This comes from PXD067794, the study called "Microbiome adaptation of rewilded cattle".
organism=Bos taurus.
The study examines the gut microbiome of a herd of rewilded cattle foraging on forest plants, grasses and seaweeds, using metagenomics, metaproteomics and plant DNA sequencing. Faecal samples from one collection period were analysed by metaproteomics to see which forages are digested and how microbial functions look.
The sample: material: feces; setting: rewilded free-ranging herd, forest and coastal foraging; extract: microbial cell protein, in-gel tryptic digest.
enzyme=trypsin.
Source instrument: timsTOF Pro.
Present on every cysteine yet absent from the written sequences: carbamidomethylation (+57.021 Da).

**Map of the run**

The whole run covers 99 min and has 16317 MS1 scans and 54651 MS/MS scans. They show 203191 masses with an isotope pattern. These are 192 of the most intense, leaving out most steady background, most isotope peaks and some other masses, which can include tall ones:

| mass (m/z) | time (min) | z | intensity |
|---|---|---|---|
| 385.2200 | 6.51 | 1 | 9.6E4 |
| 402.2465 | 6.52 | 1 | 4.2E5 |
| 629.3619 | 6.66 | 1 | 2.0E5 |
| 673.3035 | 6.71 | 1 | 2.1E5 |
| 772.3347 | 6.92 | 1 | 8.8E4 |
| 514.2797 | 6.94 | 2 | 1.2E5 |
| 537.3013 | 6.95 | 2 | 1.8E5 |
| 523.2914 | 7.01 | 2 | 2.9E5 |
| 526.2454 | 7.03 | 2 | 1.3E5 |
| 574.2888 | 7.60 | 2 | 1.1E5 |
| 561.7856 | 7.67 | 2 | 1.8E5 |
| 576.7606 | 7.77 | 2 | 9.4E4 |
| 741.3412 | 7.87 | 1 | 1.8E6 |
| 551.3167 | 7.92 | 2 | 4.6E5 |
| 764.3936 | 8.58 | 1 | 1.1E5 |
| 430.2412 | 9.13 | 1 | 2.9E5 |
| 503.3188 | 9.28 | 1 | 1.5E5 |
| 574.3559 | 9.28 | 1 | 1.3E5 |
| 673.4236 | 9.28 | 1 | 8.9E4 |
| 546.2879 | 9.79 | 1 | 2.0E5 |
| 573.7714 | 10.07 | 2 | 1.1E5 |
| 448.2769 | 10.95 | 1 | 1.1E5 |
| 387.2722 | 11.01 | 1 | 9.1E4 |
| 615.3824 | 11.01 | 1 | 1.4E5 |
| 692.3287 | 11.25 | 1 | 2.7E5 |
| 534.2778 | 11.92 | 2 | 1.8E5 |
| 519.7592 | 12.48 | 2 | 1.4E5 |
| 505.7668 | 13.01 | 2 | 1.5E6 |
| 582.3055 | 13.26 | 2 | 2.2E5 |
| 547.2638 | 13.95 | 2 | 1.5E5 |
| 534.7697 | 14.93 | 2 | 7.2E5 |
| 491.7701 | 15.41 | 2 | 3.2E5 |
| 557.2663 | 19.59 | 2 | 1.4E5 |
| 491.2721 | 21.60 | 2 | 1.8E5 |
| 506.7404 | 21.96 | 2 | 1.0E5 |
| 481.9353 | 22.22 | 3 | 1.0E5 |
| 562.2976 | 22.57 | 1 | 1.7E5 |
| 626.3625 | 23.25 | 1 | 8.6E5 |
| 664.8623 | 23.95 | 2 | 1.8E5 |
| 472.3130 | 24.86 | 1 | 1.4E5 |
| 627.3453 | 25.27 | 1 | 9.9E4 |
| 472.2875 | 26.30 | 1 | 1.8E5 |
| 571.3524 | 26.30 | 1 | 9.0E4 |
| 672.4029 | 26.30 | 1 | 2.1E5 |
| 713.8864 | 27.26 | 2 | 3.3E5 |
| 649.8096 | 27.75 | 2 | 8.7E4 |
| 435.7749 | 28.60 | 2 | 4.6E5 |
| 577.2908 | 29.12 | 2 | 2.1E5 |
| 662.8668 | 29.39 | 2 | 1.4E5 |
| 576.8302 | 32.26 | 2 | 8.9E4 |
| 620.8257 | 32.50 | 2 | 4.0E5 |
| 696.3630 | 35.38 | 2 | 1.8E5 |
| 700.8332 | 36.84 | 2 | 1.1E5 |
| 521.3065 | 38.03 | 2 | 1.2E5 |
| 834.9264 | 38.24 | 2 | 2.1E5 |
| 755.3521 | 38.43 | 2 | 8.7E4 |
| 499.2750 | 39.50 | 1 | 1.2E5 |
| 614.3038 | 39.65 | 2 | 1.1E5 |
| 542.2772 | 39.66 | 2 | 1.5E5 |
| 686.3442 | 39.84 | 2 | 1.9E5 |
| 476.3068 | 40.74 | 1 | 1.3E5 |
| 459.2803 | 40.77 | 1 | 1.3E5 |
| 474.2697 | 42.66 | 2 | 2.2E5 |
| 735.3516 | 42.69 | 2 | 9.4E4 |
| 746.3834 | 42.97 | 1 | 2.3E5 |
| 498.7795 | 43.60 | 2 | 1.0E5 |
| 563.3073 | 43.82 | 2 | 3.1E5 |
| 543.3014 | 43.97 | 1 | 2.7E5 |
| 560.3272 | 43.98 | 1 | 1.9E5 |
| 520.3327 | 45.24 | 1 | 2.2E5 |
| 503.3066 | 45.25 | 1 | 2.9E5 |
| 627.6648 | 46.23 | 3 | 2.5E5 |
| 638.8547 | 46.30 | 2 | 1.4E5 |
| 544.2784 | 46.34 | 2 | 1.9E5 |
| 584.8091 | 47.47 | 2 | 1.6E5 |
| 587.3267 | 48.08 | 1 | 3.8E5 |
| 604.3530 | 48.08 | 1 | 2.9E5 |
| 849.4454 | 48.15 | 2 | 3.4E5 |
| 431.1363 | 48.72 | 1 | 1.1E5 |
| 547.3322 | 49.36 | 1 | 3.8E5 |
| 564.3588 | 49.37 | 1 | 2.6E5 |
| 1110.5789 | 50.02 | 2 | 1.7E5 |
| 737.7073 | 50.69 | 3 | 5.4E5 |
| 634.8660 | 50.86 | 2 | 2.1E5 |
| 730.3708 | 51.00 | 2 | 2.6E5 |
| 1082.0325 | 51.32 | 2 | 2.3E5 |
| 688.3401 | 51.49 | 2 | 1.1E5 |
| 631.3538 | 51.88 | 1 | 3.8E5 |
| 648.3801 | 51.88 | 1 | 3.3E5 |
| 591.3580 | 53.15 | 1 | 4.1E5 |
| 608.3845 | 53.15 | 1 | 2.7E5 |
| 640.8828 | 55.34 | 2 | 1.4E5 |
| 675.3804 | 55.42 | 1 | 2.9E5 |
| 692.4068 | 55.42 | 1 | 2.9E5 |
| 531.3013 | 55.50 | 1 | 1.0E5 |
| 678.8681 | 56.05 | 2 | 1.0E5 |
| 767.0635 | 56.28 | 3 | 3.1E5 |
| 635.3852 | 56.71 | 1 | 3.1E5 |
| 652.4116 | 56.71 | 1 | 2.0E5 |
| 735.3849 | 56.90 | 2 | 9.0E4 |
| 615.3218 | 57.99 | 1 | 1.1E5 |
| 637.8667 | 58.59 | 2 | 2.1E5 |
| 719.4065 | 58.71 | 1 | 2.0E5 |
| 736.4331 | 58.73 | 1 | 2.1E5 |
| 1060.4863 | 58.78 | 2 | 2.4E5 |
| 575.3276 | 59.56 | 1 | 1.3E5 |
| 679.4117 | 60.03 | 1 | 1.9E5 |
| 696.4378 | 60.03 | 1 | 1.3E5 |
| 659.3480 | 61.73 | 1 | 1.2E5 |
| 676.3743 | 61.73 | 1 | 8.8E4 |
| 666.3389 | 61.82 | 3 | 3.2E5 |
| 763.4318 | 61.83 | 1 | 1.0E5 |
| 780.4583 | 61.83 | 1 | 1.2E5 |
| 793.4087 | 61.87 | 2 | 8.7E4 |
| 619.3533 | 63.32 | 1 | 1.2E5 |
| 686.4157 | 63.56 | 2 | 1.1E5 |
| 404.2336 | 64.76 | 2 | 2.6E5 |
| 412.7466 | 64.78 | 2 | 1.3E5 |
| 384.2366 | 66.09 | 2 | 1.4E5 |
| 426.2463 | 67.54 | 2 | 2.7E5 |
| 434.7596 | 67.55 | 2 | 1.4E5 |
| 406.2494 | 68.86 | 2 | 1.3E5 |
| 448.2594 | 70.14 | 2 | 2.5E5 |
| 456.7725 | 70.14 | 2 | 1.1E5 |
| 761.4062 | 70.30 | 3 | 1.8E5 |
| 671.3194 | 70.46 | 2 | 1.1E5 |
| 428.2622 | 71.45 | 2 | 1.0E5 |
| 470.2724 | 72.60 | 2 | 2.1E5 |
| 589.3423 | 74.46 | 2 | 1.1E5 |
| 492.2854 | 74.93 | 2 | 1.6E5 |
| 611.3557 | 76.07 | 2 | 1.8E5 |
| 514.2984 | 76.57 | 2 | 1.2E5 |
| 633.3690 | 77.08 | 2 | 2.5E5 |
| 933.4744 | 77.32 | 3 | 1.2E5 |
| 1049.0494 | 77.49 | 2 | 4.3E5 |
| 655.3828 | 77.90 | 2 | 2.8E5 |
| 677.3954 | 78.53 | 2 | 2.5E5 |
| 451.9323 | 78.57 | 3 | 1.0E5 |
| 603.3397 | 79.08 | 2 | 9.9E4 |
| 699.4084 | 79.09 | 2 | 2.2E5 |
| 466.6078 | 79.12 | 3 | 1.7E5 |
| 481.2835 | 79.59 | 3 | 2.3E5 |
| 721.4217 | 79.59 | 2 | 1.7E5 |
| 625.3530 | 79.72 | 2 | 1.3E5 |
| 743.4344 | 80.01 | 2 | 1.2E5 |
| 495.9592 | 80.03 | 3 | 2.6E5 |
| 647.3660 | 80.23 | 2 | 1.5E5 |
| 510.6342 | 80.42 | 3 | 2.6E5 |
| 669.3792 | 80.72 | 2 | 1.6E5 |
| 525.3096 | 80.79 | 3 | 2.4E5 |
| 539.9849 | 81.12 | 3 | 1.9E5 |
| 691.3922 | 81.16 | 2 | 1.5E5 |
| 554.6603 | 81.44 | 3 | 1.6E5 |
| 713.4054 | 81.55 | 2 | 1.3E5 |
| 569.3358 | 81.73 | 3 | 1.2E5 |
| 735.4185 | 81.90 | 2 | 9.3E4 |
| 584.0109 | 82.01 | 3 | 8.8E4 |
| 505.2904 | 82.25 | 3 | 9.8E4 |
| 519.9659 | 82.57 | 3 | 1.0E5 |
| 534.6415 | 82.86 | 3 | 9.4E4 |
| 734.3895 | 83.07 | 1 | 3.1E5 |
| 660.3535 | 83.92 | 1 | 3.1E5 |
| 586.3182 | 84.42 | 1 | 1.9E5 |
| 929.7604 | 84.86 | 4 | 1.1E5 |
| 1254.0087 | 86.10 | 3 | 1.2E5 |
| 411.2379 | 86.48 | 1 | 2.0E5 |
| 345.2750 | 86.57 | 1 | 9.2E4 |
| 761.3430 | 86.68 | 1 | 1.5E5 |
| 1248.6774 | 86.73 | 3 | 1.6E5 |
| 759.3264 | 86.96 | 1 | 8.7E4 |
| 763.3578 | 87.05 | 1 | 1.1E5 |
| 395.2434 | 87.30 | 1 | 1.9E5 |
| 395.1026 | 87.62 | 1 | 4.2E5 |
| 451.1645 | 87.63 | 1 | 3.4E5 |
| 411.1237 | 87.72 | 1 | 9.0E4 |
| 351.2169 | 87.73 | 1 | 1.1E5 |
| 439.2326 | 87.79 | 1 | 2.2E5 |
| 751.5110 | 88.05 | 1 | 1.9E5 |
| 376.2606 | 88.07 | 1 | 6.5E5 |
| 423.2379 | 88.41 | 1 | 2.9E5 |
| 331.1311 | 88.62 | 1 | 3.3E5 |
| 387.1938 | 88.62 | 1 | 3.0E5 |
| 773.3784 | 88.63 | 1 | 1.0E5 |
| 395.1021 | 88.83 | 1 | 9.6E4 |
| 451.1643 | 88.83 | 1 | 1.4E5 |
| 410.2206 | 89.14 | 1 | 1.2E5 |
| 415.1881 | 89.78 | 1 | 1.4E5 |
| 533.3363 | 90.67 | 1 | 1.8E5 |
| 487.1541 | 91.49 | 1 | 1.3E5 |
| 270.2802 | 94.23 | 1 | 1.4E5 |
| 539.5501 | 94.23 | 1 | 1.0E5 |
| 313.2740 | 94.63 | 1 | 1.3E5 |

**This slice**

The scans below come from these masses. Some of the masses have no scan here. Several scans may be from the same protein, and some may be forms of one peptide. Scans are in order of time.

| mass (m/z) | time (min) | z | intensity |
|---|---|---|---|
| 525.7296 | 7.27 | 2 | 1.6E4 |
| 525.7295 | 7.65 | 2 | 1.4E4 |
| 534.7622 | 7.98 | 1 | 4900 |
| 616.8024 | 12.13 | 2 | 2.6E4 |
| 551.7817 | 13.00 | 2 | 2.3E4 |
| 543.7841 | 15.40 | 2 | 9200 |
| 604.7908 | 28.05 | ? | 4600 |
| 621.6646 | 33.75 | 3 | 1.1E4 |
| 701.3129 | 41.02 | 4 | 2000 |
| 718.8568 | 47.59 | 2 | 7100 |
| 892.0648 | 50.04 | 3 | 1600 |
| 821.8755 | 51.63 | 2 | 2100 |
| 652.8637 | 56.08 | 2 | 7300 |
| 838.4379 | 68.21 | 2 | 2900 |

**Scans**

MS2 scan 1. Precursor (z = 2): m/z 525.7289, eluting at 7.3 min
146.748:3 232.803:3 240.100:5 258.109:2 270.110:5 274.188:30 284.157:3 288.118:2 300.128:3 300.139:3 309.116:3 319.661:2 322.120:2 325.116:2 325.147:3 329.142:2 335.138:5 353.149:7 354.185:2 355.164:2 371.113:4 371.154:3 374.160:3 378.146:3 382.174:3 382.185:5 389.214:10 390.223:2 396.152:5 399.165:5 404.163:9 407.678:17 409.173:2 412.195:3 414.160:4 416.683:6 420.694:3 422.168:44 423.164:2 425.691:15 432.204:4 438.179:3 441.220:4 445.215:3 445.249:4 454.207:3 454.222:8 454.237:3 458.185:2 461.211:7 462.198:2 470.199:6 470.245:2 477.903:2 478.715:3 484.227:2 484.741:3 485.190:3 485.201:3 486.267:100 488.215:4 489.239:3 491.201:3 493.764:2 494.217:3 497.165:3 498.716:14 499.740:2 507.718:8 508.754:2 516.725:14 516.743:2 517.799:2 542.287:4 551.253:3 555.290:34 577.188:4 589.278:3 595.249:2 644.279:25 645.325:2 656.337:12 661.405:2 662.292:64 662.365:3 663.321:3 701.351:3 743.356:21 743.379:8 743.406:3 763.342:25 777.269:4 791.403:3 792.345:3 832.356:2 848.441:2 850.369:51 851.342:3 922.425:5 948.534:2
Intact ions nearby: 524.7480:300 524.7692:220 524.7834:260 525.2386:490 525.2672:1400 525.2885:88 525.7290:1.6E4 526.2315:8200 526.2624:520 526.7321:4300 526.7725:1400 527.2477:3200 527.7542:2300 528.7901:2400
Candidates: {"EASTCP[Oxidation]DVR": 0.75, "something else": 0.25}
Identified fragments:
b3-H2O: 270.11
y2: 274.19
b3: 288.12
b4-H2O: 371.15
y6++: 382.17
y3: 389.21
y7-H2O++: 416.68
y7++: 425.69
y8++: 461.21
parent-H2O++: 516.73
y5-H2O: 644.28
y5: 662.29
y6: 763.34
b7: 777.27
y7-H2O: 832.36
y7: 850.37

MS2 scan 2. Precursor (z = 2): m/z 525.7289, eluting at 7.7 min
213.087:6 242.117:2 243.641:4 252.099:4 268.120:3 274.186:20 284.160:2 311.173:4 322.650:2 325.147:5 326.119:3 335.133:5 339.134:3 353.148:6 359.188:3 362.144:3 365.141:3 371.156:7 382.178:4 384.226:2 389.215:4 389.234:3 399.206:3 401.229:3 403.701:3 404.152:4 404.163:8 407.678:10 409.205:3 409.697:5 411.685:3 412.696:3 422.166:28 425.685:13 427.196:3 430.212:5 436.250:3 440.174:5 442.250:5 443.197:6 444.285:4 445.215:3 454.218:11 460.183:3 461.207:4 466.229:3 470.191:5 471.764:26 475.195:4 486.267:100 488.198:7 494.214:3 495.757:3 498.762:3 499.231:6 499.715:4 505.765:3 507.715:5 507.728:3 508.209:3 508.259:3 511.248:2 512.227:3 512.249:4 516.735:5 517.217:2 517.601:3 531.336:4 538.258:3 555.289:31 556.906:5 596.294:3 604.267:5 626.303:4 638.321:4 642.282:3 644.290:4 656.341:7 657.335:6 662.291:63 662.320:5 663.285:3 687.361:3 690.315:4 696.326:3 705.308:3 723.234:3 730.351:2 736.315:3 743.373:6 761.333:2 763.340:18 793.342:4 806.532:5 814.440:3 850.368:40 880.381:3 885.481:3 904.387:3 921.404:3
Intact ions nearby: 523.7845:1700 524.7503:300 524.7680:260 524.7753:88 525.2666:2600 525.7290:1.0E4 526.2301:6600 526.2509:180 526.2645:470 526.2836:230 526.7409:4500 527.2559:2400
Candidates: {"EASTCP[Oxidation]DVR": 0.75, "something else": 0.25}
Identified fragments:
y2: 274.19
y5-H2O++: 322.65
b4-H2O: 371.16
y6++: 382.18
y3: 389.22
y7++: 425.69
y8++: 461.21
parent-NH3++: 517.22
y5-H2O: 644.29
y5: 662.29
y6: 763.34
y7: 850.37
y8-NH3: 904.39
y8: 921.40

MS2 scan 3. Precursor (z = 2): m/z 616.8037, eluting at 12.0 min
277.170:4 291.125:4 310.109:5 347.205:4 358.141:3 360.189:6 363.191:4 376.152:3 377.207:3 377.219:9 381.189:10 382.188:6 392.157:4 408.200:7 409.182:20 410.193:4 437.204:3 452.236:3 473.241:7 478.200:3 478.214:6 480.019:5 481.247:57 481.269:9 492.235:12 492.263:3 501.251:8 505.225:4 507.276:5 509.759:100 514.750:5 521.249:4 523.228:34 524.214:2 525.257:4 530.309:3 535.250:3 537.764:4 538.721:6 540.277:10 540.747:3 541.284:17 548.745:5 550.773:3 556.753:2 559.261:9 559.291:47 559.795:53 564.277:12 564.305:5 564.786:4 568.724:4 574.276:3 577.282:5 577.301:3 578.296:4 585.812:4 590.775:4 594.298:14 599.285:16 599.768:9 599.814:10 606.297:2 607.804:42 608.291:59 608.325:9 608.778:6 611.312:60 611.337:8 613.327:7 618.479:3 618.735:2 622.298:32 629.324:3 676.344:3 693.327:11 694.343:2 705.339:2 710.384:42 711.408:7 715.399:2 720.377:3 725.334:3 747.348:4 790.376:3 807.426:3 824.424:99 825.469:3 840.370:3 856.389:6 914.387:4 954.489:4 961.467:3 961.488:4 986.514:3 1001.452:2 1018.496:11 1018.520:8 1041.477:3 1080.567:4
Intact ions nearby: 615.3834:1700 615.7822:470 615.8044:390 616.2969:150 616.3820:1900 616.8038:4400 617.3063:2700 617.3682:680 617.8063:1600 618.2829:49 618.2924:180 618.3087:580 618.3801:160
Candidates: {"DVGHNVAYTTR": 0.99}
Identified fragments:
y3-NH3: 360.19
y3: 377.22
a4: 381.19
internal-VGHN: 408.20
b4: 409.18
internal-AYTT: 437.20
y8++: 481.25
y9-NH3++: 501.25
b5-H2O: 505.23
y9++: 509.76
b5: 523.23
y4: 540.28
y10-NH3++: 550.77
y10++: 559.29
y10++ iso1: 559.80
y5-NH3: 594.30
parent-H2O++: 607.80
parent-NH3++: 608.29
y5: 611.31
b6: 622.30
b7: 693.33
y6: 710.38
y7: 824.42
b8: 856.39
y8: 961.49
y9: 1018.50
b10-NH3: 1041.48

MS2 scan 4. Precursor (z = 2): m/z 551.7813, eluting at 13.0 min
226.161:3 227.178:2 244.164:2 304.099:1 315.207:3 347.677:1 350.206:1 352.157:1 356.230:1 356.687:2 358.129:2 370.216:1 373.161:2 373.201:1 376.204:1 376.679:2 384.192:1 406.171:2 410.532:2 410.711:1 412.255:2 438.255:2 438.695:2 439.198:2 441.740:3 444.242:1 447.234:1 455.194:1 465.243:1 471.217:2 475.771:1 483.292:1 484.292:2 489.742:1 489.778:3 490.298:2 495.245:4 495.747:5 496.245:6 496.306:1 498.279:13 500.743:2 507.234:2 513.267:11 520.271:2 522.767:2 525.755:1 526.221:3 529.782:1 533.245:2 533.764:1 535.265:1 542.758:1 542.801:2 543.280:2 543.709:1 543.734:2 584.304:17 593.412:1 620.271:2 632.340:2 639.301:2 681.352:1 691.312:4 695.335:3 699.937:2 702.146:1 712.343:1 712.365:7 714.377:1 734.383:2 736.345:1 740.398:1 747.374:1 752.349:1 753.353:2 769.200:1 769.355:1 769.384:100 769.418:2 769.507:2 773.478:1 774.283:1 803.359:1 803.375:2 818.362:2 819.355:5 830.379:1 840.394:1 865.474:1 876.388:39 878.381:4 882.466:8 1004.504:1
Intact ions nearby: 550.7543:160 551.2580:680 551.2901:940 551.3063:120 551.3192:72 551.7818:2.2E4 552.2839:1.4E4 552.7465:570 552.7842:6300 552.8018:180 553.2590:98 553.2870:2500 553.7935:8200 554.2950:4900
Candidates: none found

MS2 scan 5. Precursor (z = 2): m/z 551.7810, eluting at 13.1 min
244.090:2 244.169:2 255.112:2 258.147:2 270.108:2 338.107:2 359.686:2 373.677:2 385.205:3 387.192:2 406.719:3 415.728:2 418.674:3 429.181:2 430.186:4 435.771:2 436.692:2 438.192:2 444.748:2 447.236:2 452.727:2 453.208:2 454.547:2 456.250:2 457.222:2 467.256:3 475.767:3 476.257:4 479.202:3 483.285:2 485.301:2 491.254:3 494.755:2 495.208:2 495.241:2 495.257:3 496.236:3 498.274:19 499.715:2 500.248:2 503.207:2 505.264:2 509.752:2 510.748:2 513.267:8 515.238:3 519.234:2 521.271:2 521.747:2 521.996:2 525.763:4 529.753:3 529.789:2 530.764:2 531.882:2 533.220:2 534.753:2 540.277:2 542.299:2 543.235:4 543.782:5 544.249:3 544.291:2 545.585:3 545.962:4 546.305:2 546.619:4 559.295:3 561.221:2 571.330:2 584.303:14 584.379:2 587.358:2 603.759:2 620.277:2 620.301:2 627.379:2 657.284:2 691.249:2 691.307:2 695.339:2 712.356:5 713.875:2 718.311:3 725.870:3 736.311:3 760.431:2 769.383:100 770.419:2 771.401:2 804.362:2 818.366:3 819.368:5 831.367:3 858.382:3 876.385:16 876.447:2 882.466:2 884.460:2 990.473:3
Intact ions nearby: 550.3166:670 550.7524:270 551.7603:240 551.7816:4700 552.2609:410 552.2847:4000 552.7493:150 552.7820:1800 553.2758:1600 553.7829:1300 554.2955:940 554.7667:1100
Candidates: {"LIGQACEAP[Oxidation]K": 0.30, "something else": 0.70}
Identified fragments:
y8-NH3++: 430.19
b5: 483.29
y9++: 495.24
y5: 620.28
y6: 691.31
y7: 819.37
y8-H2O: 858.38
y8: 876.39

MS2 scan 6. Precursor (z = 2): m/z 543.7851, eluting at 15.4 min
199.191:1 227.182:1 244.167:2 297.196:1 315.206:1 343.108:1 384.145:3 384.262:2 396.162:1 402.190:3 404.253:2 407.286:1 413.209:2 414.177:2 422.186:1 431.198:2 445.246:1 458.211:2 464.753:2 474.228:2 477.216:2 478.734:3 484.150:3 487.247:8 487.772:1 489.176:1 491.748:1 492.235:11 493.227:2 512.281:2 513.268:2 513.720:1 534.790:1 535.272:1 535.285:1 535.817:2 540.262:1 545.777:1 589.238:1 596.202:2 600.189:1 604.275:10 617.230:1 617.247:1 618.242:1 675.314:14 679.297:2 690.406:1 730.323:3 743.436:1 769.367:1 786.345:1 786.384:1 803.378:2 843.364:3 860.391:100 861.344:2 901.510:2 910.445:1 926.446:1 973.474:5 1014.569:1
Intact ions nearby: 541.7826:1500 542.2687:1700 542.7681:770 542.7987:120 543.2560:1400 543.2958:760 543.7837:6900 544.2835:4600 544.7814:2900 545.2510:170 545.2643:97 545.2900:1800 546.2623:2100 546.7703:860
Candidates: {"LIGQACEAPK": 0.99}
Identified fragments:
y2: 244.17
y3: 315.21
y7++: 402.19
y8-NH3++: 422.19
y9-NH3++: 478.73
y9++: 487.25
internal-QACE: 489.18
parent-NH3++: 535.27
y5: 604.28
y6: 675.31
y7-NH3: 786.35
y7: 803.38
y8-NH3: 843.36
y8: 860.39
y9: 973.47

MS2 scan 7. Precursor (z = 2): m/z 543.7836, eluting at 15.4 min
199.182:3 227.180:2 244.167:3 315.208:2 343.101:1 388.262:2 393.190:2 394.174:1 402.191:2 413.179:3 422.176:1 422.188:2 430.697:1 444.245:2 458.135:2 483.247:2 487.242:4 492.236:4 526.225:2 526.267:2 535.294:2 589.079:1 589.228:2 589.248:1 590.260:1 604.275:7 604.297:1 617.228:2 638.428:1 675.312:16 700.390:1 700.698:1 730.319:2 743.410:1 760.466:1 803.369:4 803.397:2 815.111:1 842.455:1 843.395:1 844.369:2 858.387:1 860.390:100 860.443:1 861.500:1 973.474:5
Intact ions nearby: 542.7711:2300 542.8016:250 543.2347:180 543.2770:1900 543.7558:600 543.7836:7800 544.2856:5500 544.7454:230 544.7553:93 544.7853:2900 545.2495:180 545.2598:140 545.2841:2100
The same precursor as scan 6 and at about the same time. Shared peaks include scan 6's y3, y5, y6, y7, y7++, y8, y9 and y9++.
Candidates: {"LIGQACEAPK": 0.99}
Identified fragments:
a2: 199.18
y2: 244.17
y3: 315.21
y7-H2O++: 393.19
y7++: 402.19
y8-NH3++: 422.19
y8++: 430.70
y4: 444.25
y9++: 487.24
y5: 604.28
y6: 675.31
y7: 803.37
b8: 843.40
y8: 860.39
y9: 973.47

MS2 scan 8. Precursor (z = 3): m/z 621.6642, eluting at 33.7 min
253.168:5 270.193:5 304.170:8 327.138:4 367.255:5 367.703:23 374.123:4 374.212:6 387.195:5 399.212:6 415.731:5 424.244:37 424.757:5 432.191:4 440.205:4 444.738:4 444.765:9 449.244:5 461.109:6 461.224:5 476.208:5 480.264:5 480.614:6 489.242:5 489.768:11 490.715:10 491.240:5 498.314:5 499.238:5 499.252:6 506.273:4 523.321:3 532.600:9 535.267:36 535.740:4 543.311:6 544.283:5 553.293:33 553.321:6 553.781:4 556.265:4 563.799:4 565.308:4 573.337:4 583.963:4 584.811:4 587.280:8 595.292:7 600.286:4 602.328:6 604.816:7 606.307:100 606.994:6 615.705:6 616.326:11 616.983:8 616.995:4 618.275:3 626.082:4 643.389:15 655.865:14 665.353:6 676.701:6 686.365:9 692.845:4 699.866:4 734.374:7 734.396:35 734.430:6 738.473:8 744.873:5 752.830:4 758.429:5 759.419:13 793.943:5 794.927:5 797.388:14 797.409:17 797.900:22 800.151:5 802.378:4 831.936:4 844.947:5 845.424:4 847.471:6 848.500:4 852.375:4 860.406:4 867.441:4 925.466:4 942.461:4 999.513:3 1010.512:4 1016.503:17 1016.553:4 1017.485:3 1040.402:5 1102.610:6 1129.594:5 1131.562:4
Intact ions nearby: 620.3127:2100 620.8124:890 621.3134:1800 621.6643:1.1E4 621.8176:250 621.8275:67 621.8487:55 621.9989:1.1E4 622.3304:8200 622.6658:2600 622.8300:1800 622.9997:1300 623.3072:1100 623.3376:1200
Candidates: {"LRPIYDEELKACVTR": 0.99}
Identified fragments:
b2-NH3: 253.17
b2: 270.19
y6++: 367.70
internal-DEE: 374.12
y7-NH3++: 415.73
y7++: 424.24
internal-ACVT: 432.19
y4: 535.27
y9-H2O++: 544.28
y9++: 553.29
b9++: 565.31
y5: 606.31
internal-PIYDE: 618.28
b5: 643.39
b11-H2O++: 655.87
y6: 734.40
b12++: 744.87
b6: 758.43
y13++: 797.41
b14++: 844.95
y7: 847.47
b8: 1016.50
b9: 1129.59

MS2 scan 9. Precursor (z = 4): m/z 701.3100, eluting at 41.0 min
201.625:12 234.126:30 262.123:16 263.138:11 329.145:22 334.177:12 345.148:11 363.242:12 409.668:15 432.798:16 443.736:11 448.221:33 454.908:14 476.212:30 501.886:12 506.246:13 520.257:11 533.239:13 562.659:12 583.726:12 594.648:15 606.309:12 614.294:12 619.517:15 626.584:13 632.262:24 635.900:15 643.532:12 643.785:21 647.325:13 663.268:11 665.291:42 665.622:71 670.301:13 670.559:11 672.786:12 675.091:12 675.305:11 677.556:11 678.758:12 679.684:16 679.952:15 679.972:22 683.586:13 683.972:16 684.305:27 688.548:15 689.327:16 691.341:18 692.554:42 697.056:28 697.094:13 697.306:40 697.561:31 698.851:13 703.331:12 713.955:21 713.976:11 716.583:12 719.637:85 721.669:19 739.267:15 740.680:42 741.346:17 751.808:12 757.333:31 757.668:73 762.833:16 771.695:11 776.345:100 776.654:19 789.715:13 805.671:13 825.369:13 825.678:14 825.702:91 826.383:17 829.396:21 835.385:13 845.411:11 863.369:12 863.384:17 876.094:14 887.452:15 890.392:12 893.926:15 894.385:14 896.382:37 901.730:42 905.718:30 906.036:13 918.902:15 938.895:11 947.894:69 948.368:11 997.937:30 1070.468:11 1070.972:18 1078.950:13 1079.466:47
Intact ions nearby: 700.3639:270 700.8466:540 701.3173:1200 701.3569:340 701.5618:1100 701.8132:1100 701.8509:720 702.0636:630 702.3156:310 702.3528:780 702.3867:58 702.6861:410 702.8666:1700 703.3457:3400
Candidates: {"VDNFGIYVDNYH[Oxidation]CDVNDKVSCPR": 0.25, "something else": 0.75}
Identified fragments:
b3: 329.15
internal-GIY: 334.18
a4: 448.22
b4: 476.21
b5: 533.24
y15+++: 632.26
y16+++: 665.29
y16+++ iso1: 665.62
y11++: 675.31
parent-NH3++++: 697.06
parent-NH3++++ iso1: 697.31
parent-NH3++++ iso2: 697.56
y17+++: 719.64
y18+++: 757.33
y18+++ iso1: 757.67
y19+++: 776.35
y20+++: 825.37
y21+++: 863.38
y14++: 890.39
y22+++: 901.73
y15-H2O++: 938.90
y15++: 947.89
y17++: 1078.95

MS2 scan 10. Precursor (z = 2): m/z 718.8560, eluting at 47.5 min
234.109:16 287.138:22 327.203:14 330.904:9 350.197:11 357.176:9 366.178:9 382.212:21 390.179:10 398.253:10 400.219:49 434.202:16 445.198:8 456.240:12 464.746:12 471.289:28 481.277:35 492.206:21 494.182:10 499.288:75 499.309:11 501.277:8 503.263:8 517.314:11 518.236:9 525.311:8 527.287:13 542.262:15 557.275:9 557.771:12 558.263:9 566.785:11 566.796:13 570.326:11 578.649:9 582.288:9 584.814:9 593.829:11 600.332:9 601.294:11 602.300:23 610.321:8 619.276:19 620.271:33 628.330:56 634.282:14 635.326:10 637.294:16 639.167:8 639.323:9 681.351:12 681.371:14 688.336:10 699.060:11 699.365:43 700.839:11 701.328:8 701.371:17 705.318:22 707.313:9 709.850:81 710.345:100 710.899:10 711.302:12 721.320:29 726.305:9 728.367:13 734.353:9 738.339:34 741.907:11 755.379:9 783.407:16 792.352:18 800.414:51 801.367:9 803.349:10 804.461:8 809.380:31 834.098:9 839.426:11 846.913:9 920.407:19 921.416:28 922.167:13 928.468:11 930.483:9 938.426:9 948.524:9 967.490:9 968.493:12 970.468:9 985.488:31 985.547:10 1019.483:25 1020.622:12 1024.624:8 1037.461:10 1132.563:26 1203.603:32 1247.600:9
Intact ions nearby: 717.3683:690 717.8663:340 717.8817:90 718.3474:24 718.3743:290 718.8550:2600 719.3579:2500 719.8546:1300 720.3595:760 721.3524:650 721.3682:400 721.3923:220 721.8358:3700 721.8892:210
Candidates: {"TAGGLVEATGAGFANT": 0.99}
Identified fragments:
y2: 234.11
b4: 287.14
internal-GGLV: 327.20
b5-H2O: 382.21
internal-GFAN: 390.18
b5: 400.22
y4-H2O: 434.20
a6: 471.29
b6-H2O: 481.28
y5-NH3: 492.21
b6: 499.29
a7: 600.33
b7-H2O: 610.32
y7-H2O: 619.28
y7-NH3: 620.27
b7: 628.33
y7: 637.29
b8-H2O: 681.35
b8: 699.37
parent-H2O++: 709.85
parent-NH3++: 710.35
y8-NH3: 721.32
y8: 738.34
y9-NH3: 792.35
b9: 800.41
y9: 809.38
b10-H2O: 839.43
y10-H2O: 920.41
b11: 928.47
y10: 938.43
b12-H2O: 967.49
b12: 985.49
y11-H2O: 1019.48
b13: 1132.56
b14: 1203.60
y14-NH3: 1247.60

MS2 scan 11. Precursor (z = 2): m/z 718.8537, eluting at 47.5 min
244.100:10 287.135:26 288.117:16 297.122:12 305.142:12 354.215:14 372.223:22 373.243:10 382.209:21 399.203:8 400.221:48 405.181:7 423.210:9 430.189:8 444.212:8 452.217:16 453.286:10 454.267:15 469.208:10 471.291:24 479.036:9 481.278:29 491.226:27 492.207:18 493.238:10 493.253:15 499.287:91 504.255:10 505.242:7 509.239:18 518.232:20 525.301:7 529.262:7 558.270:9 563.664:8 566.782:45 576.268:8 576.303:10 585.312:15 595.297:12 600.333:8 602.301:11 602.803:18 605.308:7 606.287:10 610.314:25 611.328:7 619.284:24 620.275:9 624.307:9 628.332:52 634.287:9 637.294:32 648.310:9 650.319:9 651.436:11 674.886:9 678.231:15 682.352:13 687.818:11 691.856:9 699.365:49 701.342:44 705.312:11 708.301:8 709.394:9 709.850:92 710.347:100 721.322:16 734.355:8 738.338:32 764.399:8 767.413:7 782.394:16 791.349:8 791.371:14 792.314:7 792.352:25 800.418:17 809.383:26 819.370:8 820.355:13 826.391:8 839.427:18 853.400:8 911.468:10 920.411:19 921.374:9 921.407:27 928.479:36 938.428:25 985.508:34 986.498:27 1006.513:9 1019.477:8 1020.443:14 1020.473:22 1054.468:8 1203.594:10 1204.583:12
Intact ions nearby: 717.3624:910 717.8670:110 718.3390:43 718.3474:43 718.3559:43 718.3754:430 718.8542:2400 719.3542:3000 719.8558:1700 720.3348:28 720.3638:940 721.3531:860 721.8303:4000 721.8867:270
The same precursor as scan 10 and at about the same time. The peaks in common include that scan's b9, b11, b12, b14, y7, y8, y9 and y10.
Candidates: {"TAGGLVEATGAGFANT": 0.99}
Identified fragments:
b4: 287.14
y3-NH3: 288.12
y3: 305.14
a5: 372.22
b5-H2O: 382.21
b5: 400.22
y4: 452.22
a6: 471.29
b6-H2O: 481.28
y5-H2O: 491.23
y5-NH3: 492.21
b6: 499.29
y5: 509.24
a7: 600.33
b7-H2O: 610.31
y7-H2O: 619.28
y7-NH3: 620.28
b7: 628.33
y7: 637.29
b8: 699.37
parent-H2O++: 709.85
parent-NH3++: 710.35
y8-NH3: 721.32
y8: 738.34
b9-H2O: 782.39
y9-H2O: 791.37
y9-NH3: 792.35
b9: 800.42
y9: 809.38
b10-H2O: 839.43
y10-H2O: 920.41
y10-NH3: 921.41
b11: 928.48
y10: 938.43
b12: 985.51
y11-H2O: 1019.48
y11-NH3: 1020.47
b14: 1203.59

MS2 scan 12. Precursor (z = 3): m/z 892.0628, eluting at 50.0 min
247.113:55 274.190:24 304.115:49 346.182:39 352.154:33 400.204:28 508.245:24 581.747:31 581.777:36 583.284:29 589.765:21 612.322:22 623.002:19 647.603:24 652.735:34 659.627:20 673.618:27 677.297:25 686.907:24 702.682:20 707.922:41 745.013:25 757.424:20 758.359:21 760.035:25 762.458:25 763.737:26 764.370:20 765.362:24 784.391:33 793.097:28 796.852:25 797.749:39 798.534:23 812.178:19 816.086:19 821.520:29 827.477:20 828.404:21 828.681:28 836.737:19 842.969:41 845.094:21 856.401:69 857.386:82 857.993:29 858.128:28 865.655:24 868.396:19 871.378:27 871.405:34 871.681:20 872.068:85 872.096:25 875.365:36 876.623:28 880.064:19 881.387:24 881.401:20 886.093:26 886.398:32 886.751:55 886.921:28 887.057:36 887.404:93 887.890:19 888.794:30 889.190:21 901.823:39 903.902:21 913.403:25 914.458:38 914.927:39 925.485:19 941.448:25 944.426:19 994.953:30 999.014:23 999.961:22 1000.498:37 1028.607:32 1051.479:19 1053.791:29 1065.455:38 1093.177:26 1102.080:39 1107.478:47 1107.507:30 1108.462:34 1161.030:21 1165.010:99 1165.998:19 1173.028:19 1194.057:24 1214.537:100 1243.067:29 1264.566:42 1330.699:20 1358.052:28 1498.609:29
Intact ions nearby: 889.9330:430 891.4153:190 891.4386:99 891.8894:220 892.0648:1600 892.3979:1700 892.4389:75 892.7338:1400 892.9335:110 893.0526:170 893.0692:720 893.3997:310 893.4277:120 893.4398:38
Candidates: none found

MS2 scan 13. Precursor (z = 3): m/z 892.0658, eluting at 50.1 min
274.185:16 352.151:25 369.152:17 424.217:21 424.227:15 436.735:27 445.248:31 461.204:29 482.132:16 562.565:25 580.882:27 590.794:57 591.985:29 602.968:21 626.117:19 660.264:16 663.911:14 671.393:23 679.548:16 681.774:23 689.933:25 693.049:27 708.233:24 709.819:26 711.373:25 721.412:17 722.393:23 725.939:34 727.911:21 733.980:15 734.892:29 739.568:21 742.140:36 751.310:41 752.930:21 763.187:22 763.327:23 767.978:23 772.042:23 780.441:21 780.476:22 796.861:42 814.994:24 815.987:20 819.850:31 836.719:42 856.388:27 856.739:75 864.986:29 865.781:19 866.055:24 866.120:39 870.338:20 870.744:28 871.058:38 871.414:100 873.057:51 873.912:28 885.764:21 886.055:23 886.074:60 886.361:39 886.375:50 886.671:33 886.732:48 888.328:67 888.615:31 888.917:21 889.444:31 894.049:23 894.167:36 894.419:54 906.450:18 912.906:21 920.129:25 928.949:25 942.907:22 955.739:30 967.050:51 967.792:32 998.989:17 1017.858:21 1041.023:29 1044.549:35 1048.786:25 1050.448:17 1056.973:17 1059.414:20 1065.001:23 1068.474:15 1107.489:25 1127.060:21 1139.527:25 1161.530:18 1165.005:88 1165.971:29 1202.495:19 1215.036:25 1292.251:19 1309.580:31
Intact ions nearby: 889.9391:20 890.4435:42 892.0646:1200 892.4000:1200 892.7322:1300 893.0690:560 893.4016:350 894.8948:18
Candidates: {"M[Oxidation]VVDSELDFGNSWKEASTCP[Oxidation]DVR": 0.35, "something else": 0.65}
Identified fragments:
y2: 274.19
b4: 461.20
y6: 763.33
parent-H2O+++: 886.06
parent-NH3+++: 886.38
b16++: 912.91
y16++: 942.91
y9: 1050.45
y19++: 1107.49
y20++: 1165.01

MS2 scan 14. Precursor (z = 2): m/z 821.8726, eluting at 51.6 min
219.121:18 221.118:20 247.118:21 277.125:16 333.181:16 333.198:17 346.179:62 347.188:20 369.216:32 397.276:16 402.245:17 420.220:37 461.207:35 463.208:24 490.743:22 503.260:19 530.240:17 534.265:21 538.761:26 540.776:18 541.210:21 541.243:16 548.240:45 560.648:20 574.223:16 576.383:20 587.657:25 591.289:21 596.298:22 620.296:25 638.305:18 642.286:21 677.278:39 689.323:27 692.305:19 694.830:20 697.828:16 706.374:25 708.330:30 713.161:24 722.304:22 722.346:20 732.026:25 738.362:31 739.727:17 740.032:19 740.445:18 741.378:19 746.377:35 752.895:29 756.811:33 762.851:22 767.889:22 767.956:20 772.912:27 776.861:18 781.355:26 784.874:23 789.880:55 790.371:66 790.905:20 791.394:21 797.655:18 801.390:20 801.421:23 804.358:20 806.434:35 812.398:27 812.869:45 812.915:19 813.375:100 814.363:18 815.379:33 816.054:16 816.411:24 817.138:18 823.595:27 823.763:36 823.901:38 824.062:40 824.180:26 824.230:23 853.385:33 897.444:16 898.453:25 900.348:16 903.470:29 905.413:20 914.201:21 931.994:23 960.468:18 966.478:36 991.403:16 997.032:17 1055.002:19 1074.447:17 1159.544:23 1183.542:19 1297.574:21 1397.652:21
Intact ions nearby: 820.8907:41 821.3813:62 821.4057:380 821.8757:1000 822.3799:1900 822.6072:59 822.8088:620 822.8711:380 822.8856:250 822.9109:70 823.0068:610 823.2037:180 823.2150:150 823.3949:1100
Candidates: {"M[Oxidation]VVDSELDFGNSWK": 0.99}
Identified fragments:
y2: 333.20
b3: 346.18
y3: 420.22
b4: 461.21
y4: 534.27
b5: 548.24
y5: 591.29
b6: 677.28
y6: 738.36
parent-CH4SO++: 789.88
b7: 790.37
parent-H2O++: 812.87
parent-NH3++: 813.38
y7: 853.39
y8: 966.48
y11: 1297.57

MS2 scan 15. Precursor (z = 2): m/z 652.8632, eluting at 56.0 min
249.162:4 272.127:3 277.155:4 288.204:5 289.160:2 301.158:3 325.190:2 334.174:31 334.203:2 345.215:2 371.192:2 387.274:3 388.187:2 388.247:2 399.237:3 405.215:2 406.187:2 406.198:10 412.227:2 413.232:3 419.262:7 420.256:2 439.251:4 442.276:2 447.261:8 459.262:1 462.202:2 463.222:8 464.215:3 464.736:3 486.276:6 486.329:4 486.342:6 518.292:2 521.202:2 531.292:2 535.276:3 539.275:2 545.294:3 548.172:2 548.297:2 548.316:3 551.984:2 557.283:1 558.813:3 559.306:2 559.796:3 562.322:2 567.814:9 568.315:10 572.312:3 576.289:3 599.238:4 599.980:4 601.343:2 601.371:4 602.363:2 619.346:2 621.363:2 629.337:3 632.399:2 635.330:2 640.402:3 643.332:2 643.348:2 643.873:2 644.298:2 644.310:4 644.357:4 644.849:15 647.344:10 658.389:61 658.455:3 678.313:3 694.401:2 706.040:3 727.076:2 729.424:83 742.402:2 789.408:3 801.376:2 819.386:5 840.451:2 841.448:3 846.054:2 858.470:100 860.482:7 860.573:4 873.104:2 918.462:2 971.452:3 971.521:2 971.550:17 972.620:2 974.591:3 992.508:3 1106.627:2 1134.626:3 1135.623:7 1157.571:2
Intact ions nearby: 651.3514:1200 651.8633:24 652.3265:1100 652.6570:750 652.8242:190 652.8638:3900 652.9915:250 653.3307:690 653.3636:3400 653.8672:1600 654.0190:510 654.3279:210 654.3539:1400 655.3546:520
Candidates: {"GLYLEAGDVVLR": 0.99}
Identified fragments:
internal-LY-CO: 249.16
internal-GDV: 272.13
internal-LY: 277.16
y2: 288.20
b3: 334.17
internal-LEAG: 371.19
y3: 387.27
internal-YLE-H2O: 388.19
internal-YLE: 406.20
b4: 447.26
y9++: 486.28
y4: 486.34
y10-H2O++: 558.81
y10-NH3++: 559.31
y10++: 567.81
y10++ iso1: 568.32
y5: 601.37
a6: 619.35
b6-H2O: 629.34
parent-NH3++: 644.36
b6: 647.34
y6: 658.39
y7: 729.42
b8-H2O: 801.38
b8: 819.39
y8-H2O: 840.45
y8-NH3: 841.45
y8: 858.47
b9: 918.46
y9: 971.55
y10: 1134.63

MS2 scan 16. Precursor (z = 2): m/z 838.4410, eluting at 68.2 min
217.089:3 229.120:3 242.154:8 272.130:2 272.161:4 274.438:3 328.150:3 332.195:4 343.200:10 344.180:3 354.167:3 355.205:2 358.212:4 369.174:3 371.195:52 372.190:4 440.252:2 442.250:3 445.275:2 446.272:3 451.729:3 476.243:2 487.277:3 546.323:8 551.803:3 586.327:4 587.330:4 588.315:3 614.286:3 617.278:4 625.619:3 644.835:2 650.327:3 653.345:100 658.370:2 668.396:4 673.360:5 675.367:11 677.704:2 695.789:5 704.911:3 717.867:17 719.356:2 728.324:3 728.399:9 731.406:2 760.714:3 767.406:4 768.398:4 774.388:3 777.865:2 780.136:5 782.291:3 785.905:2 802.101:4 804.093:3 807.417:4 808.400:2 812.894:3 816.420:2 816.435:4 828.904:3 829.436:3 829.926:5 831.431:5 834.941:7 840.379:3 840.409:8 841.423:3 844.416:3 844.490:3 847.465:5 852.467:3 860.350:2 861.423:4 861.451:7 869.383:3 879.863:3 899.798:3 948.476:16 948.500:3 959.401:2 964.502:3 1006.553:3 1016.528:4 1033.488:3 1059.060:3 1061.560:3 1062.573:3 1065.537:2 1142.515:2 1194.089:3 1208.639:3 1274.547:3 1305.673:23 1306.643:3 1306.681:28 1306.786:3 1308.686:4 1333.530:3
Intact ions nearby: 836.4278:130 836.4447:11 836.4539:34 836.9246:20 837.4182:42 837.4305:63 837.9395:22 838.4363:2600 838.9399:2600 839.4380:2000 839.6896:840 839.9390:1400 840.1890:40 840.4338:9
Candidates: {"AAVEPFLSWETLGQK": 0.99}
Identified fragments:
internal-VE: 229.12
b3: 242.15
internal-TLG: 272.16
y3: 332.20
a4: 343.20
internal-ETL: 344.18
internal-PFL: 358.21
b4: 371.20
y4: 445.28
y5: 546.32
y11-NH3++: 644.84
y11++: 653.35
y6: 675.37
y12++: 717.87
b7: 728.40
y13++: 767.41
parent-H2O++: 829.44
parent-NH3++: 829.93
y7-NH3: 844.42
y7: 861.45
y8: 948.48
y9: 1061.56
y9 iso1: 1062.57
y10: 1208.64
y11: 1305.67
y11 iso1: 1306.68

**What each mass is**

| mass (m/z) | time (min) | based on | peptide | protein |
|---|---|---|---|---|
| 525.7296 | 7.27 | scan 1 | EASTCP[Oxidation]DVR (uncertain) | MUC2, if the peptide is right |
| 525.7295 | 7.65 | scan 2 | EASTCP[Oxidation]DVR (uncertain) | MUC2, if the peptide is right |
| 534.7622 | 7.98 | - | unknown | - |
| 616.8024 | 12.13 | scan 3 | DVGHNVAYTTR | MUC2 |
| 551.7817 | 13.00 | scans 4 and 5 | LIGQACEAP[Oxidation]K (only a guess) | MUC2, if the peptide is right |
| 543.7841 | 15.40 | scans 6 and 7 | LIGQACEAPK | MUC2 |
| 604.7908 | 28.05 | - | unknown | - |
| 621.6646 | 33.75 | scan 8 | LRPIYDEELKACVTR | MUC2 |
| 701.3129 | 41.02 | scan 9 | VDNFGIYVDNYH[Oxidation]CDVNDKVSCPR (only a guess) | MUC2, if the peptide is right |
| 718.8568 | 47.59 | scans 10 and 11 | TAGGLVEATGAGFANT | MUC2 |
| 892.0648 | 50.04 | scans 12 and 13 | M[Oxidation]VVDSELDFGNSWKEASTCP[Oxidation]DVR (only a guess) | MUC2, if the peptide is right |
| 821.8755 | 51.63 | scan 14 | M[Oxidation]VVDSELDFGNSWK | MUC2 |
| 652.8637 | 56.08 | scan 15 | GLYLEAGDVVLR | MUC2 |
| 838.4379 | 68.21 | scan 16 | AAVEPFLSWETLGQK | MUC2 |

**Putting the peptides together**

- Scans 3, 6, 7, 8, 10, 11, 14, 15 and 16: 7 peptides of Mucin-2 (MUC2, F2FB40). These scans cover residues 574-589, 757-768, 787-796, 966-976, 1033-1046, 1194-1208 and 1368-1382 of its 3266 residues. Scans 1, 2, 5, 9 and 13 may belong here too.